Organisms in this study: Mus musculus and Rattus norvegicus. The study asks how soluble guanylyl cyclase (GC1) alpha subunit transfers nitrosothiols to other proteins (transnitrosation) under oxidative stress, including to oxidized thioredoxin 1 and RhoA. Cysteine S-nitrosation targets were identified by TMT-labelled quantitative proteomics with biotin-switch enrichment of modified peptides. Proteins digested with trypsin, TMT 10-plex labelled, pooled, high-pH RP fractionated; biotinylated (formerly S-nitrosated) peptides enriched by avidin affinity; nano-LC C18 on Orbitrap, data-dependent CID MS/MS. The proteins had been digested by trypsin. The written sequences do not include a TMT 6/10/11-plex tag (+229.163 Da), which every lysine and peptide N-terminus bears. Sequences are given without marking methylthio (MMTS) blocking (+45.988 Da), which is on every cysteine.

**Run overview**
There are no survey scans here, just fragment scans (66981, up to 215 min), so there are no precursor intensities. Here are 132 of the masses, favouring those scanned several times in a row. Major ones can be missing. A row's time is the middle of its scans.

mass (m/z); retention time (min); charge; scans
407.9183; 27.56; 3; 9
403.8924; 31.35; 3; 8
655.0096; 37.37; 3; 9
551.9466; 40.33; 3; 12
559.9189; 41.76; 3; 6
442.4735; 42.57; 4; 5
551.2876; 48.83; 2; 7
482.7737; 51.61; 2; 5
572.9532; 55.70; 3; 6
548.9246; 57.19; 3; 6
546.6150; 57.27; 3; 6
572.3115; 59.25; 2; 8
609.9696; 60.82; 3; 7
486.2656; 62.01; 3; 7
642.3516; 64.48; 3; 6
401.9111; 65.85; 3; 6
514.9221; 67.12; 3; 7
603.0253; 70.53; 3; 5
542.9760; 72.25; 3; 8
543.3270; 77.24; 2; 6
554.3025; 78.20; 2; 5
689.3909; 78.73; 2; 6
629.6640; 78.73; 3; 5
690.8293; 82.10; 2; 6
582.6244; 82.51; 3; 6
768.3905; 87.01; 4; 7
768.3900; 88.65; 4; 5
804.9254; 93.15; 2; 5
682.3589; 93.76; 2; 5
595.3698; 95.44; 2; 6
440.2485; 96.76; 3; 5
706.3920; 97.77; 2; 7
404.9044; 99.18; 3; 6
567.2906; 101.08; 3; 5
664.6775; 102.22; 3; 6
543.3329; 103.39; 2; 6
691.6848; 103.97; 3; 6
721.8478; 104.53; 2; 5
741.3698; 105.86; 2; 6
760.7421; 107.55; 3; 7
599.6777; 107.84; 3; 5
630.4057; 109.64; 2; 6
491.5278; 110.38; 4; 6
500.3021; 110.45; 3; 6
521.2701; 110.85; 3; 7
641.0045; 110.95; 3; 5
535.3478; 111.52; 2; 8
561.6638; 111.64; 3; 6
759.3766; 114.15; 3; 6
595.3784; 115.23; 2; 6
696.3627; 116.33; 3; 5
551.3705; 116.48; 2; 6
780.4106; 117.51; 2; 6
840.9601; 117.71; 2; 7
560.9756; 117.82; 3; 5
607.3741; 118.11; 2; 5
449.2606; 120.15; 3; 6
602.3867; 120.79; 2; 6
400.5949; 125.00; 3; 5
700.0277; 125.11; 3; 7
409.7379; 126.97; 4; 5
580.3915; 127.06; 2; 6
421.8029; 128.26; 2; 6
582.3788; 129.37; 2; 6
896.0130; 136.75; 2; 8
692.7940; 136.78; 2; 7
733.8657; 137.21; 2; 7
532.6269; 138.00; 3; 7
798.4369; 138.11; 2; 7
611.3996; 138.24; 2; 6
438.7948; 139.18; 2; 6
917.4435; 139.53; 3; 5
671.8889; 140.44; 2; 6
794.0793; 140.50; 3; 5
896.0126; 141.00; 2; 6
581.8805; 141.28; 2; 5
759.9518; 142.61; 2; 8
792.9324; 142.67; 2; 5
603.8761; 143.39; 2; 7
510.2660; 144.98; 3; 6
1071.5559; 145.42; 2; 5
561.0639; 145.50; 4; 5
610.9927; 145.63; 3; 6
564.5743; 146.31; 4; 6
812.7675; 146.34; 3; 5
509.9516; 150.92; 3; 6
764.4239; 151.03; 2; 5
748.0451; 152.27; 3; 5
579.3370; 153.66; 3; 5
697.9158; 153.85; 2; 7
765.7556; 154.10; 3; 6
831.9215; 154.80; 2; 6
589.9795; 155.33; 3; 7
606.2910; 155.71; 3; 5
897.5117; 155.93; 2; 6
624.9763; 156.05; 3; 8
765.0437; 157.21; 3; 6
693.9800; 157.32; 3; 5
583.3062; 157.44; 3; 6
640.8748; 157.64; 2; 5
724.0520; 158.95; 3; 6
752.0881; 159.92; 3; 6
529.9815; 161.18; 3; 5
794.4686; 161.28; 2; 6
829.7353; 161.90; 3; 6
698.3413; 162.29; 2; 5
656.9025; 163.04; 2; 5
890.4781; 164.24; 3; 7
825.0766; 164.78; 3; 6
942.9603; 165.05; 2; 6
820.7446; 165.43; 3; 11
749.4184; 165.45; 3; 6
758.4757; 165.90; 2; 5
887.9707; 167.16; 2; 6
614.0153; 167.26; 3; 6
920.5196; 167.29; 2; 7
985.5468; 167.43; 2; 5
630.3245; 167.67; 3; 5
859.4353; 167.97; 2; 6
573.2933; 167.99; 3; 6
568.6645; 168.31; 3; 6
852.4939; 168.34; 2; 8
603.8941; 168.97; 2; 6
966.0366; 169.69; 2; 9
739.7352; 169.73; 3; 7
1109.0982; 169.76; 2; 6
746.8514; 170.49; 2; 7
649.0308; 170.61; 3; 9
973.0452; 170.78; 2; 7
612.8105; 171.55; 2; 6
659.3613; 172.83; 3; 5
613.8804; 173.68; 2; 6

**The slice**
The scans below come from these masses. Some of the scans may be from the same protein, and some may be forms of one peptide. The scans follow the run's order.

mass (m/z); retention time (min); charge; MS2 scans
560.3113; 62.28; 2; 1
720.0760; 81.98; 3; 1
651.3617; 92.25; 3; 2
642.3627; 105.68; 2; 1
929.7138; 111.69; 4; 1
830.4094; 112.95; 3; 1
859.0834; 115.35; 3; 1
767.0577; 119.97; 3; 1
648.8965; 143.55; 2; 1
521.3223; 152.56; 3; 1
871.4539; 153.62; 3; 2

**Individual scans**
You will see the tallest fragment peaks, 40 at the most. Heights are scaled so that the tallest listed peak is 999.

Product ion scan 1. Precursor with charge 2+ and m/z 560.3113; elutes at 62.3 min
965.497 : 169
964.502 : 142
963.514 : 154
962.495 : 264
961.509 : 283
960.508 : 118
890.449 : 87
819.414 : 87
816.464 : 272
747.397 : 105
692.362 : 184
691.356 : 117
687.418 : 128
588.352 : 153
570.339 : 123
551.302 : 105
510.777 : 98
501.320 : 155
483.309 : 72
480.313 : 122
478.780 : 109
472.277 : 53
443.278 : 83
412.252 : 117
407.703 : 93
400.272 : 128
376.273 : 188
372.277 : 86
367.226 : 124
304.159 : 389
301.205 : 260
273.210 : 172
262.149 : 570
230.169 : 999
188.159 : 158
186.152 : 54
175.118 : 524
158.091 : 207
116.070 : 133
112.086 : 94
Rank 1: AVTSVEER (confidence 0.99)
Protein: A-kinase anchor protein 12 (Akap12, Q5QD51, Rattus norvegicus)
Ion assignments: 112.086 [imm. R-NH3] | 158.091 [y1-NH3] | 175.118 [y1] | 230.169 [tag ion] | 273.210 [a1] | 301.205 [b1] | 304.159 [y2] | 372.277 [a2] | 400.272 [b2] | 483.309 [b3-H2O] | 501.320 [b3] | 551.302 [parent-H2O++] | 570.339 [b4-H2O] | 588.352 [b4] | 687.418 [b5] | 816.464 [b6] | 819.414 [y7]

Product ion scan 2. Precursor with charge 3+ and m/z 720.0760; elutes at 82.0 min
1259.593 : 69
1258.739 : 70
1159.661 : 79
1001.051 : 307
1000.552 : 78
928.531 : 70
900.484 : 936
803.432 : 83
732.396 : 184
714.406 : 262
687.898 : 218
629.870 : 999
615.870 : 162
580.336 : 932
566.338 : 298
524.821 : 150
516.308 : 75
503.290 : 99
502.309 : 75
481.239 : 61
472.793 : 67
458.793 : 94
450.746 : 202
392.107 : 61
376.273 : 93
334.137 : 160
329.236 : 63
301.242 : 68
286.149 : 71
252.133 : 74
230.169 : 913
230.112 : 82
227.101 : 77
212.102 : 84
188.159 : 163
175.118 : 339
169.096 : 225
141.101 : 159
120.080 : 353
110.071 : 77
Rank 1: VKEESQVPATQTVQR (confidence 0.99)
Protein: A-kinase anchor protein 12 (Akap12, Q5QD51, Rattus norvegicus)
Ion assignments: 141.101 [PA-CO internal] | 169.096 [PA internal] | 175.118 [y1] | 212.102 [TQ-H2O internal] | 230.112 [TQ internal] | 230.169 [tag ion] | 286.149 [y2-NH3] | 301.242 [a1] | 329.236 [b1] | 450.746 [y8++] | 472.793 [b4++] | 503.290 [y4] | 516.308 [b5++] | 580.336 [b6++] | 629.870 [b7++] | 714.406 [parent-NH3+++] | 732.396 [y6] | 803.432 [y7] | 900.484 [y8] | 928.531 [b13++] | 1159.661 [b6] | 1258.739 [b7]

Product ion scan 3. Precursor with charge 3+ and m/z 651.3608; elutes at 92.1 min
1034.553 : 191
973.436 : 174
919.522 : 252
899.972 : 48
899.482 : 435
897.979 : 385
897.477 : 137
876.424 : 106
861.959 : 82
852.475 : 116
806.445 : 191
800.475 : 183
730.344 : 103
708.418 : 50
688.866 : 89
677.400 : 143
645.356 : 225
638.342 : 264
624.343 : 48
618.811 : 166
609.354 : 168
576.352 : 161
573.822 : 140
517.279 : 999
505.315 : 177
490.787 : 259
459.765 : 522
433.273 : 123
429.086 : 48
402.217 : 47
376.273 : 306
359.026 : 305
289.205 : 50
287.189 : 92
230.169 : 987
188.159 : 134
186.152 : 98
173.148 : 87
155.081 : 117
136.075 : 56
Rank 1: SKEDDLETAEK (confidence 0.99)
Protein: A-kinase anchor protein 12 (Akap12, Q5QD51, Rattus norvegicus)
Ion assignments: 230.169 [tag ion] | 289.205 [a1] | 376.273 [y1] | 459.765 [b4++] | 505.315 [y2] | 517.279 [b5++] | 573.822 [b6++] | 576.352 [y3] | 638.342 [b7++] | 645.356 [parent-H2O+++] | 677.400 [y4] | 688.866 [b8++] | 806.445 [y5] | 919.522 [y6] | 1034.553 [y7]

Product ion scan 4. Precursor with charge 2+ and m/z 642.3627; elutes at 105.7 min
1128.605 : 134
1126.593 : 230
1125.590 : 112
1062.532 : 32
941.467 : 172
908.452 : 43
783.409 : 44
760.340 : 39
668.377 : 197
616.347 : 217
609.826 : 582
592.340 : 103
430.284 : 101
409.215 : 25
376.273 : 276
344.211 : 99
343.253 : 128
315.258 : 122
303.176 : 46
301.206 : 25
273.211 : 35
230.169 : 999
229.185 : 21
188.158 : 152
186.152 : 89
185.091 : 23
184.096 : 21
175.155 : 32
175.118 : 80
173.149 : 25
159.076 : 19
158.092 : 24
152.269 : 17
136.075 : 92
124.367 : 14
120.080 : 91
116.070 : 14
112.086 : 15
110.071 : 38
Rank 1: LSADYEK (confidence 0.65)
Protein: A-kinase anchor protein 12 (Akap12, Q5QD51, Rattus norvegicus), if the peptide is right
Ion assignments: 136.075 [imm. Y] | 230.169 [tag ion] | 315.258 [a1] | 343.253 [b1] | 376.273 [y1] | 430.284 [b2] | 616.347 [b4] | 668.377 [y3] | 783.409 [y4] | 908.452 [b6] | 941.467 [y6]

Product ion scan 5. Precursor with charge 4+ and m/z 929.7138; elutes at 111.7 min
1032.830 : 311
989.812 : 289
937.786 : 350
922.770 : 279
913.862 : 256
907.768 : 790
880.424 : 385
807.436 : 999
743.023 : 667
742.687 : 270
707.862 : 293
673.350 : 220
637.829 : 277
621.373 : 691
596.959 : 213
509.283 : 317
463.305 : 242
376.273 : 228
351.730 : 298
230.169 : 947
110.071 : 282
Rank 1: KDEGEGAEASVGAGDHQEPSVETAVGESASK (confidence 0.90)
Protein: A-kinase anchor protein 12 (Akap12, Q5QD51, Rattus norvegicus)
Ion assignments: 110.071 [imm. H] | 230.169 [tag ion] | 351.730 [b2++] | 376.273 [y1] | 463.305 [y2] | 509.283 [b5++] | 621.373 [y4] | 637.829 [b8++] | 673.350 [b9++] | 707.862 [b10-H2O++] | 742.687 [b18+++] | 743.023 [b18+++ isotope] | 807.436 [y6]

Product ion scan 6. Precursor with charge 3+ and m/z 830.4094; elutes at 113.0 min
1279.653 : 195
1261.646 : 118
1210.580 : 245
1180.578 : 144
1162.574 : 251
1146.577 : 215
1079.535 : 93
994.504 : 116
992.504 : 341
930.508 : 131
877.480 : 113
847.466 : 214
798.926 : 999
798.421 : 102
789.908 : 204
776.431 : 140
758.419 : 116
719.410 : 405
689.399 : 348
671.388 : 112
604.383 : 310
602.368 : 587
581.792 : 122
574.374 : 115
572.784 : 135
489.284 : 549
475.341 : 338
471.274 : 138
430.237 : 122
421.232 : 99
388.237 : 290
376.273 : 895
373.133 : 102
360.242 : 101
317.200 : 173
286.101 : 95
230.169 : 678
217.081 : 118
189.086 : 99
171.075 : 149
Rank 1: SATLSSTDSTVSEM(+15.99)QDEVK (confidence 0.99)
Protein: A-kinase anchor protein 12 (Akap12, Q5QD51, Rattus norvegicus)
Ion assignments: 171.075 [ST-H2O internal] | 189.086 [ST internal] | 217.081 [TD internal] | 230.169 [tag ion] | 317.200 [b1] | 360.242 [a2] | 373.133 [QDE internal] | 376.273 [y1] | 388.237 [b2] | 471.274 [b3-H2O] | 475.341 [y2] | 489.284 [b3] | 574.374 [a4] | 602.368 [b4] | 604.383 [y3] | 671.388 [b5-H2O] | 689.399 [b5] | 719.410 [y4] | 758.419 [b6-H2O] | 776.431 [b6] | 847.466 [y5] | 877.480 [b7] | 930.508 [y6-CH4SO] | 992.504 [b8] | 994.504 [y6] | 1079.535 [b9] | 1146.577 [y8-CH4SO] | 1162.574 [b10-H2O] | 1180.578 [b10] | 1210.580 [y8] | 1261.646 [b11-H2O] | 1279.653 [b11]

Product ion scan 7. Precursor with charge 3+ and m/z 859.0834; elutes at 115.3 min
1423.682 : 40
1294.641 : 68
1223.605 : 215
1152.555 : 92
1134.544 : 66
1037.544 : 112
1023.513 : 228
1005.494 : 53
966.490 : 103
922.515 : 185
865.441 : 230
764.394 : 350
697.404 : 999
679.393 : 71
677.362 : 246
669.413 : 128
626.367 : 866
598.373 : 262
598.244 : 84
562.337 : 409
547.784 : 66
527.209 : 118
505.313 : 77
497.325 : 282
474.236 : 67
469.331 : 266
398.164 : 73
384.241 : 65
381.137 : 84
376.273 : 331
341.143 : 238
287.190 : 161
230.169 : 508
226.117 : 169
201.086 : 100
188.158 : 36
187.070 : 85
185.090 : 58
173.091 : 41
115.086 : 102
Rank 1: GPLEAPQDGEAEEGTTSDGEK (confidence 0.99)
Protein: A-kinase anchor protein 12 (Akap12, Q5QD51, Rattus norvegicus)
Ion assignments: 173.091 [EA-CO internal] | 187.070 [GE internal] | 201.086 [EA internal] | 226.117 [PQ internal] | 230.169 [tag ion] | 287.190 [b1] | 341.143 [PQD internal] | 376.273 [y1] | 384.241 [b2] | 398.164 [PQDG internal] | 469.331 [a3] | 497.325 [b3] | 505.313 [y2] | 527.209 [PQDGE internal] | 562.337 [y3] | 598.244 [PQDGEA internal] | 598.373 [a4] | 626.367 [b4] | 669.413 [a5] | 677.362 [y4] | 679.393 [b5-H2O] | 697.404 [b5] | 764.394 [y5] | 865.441 [y6] | 922.515 [b7] | 966.490 [y7] | 1005.494 [y8-H2O] | 1023.513 [y8] | 1037.544 [b8] | 1134.544 [y9-H2O] | 1152.555 [y9] | 1223.605 [b10] | 1294.641 [b11] | 1423.682 [b12]

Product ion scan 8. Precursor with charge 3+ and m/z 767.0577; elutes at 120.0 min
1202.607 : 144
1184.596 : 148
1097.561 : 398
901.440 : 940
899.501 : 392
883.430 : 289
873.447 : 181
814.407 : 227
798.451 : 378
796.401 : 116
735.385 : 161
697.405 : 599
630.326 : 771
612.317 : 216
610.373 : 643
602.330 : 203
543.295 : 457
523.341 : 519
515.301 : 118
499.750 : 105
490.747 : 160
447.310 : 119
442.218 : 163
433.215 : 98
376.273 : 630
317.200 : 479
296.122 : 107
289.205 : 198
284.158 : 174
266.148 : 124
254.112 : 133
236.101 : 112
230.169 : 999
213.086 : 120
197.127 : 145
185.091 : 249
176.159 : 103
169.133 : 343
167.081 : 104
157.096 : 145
Rank 1: SPESPSSPVSSETTSSFK (confidence 0.99)
Protein: A-kinase anchor protein 12 (Akap12, Q5QD51, Rattus norvegicus)
Ion assignments: 157.096 [SP-CO internal] | 167.081 [SP-H2O internal] | 169.133 [PV-CO internal] | 185.091 [SP internal] | 197.127 [PV internal] | 230.169 [tag ion] | 266.148 [SPV-H2O internal] | 284.158 [SPV internal] | 289.205 [a1] | 317.200 [b1] | 376.273 [y1] | 515.301 [a3] | 523.341 [y2] | 543.295 [b3] | 602.330 [a4] | 610.373 [y3] | 612.317 [b4-H2O] | 630.326 [b4] | 697.405 [y4] | 796.401 [b6-H2O] | 798.451 [y5] | 814.407 [b6] | 873.447 [a7] | 883.430 [b7-H2O] | 899.501 [y6] | 901.440 [b7] | 1097.561 [b9] | 1184.596 [b10] | 1202.607 [y9]

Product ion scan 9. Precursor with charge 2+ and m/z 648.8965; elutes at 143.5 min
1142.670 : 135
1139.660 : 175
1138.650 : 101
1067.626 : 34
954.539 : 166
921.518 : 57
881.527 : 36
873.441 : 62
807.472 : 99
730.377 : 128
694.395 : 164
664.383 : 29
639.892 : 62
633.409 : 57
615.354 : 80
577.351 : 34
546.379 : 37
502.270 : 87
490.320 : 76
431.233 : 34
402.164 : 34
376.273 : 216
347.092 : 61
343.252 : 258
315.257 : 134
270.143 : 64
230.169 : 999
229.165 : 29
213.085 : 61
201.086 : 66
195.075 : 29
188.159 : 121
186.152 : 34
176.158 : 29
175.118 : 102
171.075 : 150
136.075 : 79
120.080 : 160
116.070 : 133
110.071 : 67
Rank 1: LFSSSGLK (confidence 0.99)
Protein: A-kinase anchor protein 12 (Akap12, Q5QD51, Rattus norvegicus)
Ion assignments: 120.080 [imm. F] | 230.169 [tag ion] | 315.257 [a1] | 343.252 [b1] | 376.273 [y1] | 490.320 [b2] | 546.379 [y3] | 577.351 [b3] | 633.409 [y4] | 639.892 [parent-H2O++] | 664.383 [b4] | 807.472 [y6] | 921.518 [b7] | 954.539 [y7]

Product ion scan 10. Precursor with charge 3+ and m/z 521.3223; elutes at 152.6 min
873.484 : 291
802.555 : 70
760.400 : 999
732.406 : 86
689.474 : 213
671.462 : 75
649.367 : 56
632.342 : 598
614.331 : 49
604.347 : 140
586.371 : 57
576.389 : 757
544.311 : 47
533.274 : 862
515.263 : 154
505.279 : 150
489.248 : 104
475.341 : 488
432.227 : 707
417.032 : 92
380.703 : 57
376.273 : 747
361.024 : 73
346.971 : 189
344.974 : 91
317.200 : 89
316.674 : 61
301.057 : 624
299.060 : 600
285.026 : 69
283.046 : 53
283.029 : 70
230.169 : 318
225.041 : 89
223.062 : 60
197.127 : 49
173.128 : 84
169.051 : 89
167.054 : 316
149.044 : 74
Rank 1: SDTVQLLTVK (confidence 0.99)
Protein: A-kinase anchor protein 12 (Akap12, Q5QD51, Rattus norvegicus)
Ion assignments: 230.169 [tag ion] | 317.200 [b1] | 376.273 [y1] | 432.227 [b2] | 475.341 [y2] | 505.279 [a3] | 515.263 [b3-H2O] | 533.274 [b3] | 576.389 [y3] | 604.347 [a4] | 614.331 [b4-H2O] | 632.342 [b4] | 671.462 [y4-H2O] | 689.474 [y4] | 732.406 [a5] | 760.400 [b5] | 802.555 [y5] | 873.484 [b6]

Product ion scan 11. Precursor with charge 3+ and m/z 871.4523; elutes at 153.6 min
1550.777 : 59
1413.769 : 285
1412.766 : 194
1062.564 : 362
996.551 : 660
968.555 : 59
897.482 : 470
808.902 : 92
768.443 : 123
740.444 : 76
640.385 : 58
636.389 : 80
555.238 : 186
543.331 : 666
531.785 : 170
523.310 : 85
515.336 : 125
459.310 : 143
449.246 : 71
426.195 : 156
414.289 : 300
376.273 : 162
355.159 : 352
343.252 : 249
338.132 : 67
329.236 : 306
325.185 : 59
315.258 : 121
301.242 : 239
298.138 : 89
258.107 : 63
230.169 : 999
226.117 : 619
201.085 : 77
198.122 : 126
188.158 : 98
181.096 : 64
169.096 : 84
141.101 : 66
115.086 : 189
Rank 1: LAEPQEVPQEAEPAEELM(+15.99)K (confidence 0.99)
Protein: A-kinase anchor protein 12 (Akap12, Q5QD51, Rattus norvegicus)
Ion assignments: 141.101 [PA-CO internal] | 169.096 [PA internal] | 198.122 [PQ-CO internal] | 201.085 [AE internal] | 226.117 [PQ internal] | 230.169 [tag ion] | 258.107 [QE internal] | 298.138 [AEP internal] | 315.258 [a1] | 325.185 [VPQ internal] | 343.252 [b1] | 355.159 [EPQ internal] | 376.273 [y1] | 414.289 [b2] | 426.195 [AEPQ internal] | 459.310 [y2-CH4SO] | 515.336 [a3] | 523.310 [y2] | 531.785 [y7++] | 543.331 [b3] | 555.238 [PQEAE internal] | 636.389 [y3] | 640.385 [b4] | 740.444 [a5] | 768.443 [b5] | 808.902 [y12++] | 897.482 [b6] | 968.555 [a7] | 996.551 [b7] | 1062.564 [y7] | 1550.777 [b12]

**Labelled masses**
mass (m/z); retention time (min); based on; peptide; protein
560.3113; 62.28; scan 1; AVTSVEER; Akap12
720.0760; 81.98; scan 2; VKEESQVPATQTVQR; Akap12
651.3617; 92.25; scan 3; SKEDDLETAEK; Akap12
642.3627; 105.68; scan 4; LSADYEK (uncertain); Akap12, if the peptide is right
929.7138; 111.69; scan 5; KDEGEGAEASVGAGDHQEPSVETAVGESASK; Akap12
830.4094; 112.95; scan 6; SATLSSTDSTVSEM(+15.99)QDEVK; Akap12
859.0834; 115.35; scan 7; GPLEAPQDGEAEEGTTSDGEK; Akap12
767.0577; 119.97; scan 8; SPESPSSPVSSETTSSFK; Akap12
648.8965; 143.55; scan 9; LFSSSGLK; Akap12
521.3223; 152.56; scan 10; SDTVQLLTVK; Akap12
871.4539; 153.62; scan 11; LAEPQEVPQEAEPAEELM(+15.99)K; Akap12

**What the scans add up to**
- Scans 1, 2, 3, 5, 6, 7, 8, 9, 10 and 11: 10 peptides of A-kinase anchor protein 12 (Akap12, Q5QD51, Rattus norvegicus). These scans cover residues 175-215, 268-285, 304-314, 433-451, 505-512, 569-589, 627-645, 882-889 and 1029-1043 of its 1687 residues. Scan 4 may belong here too.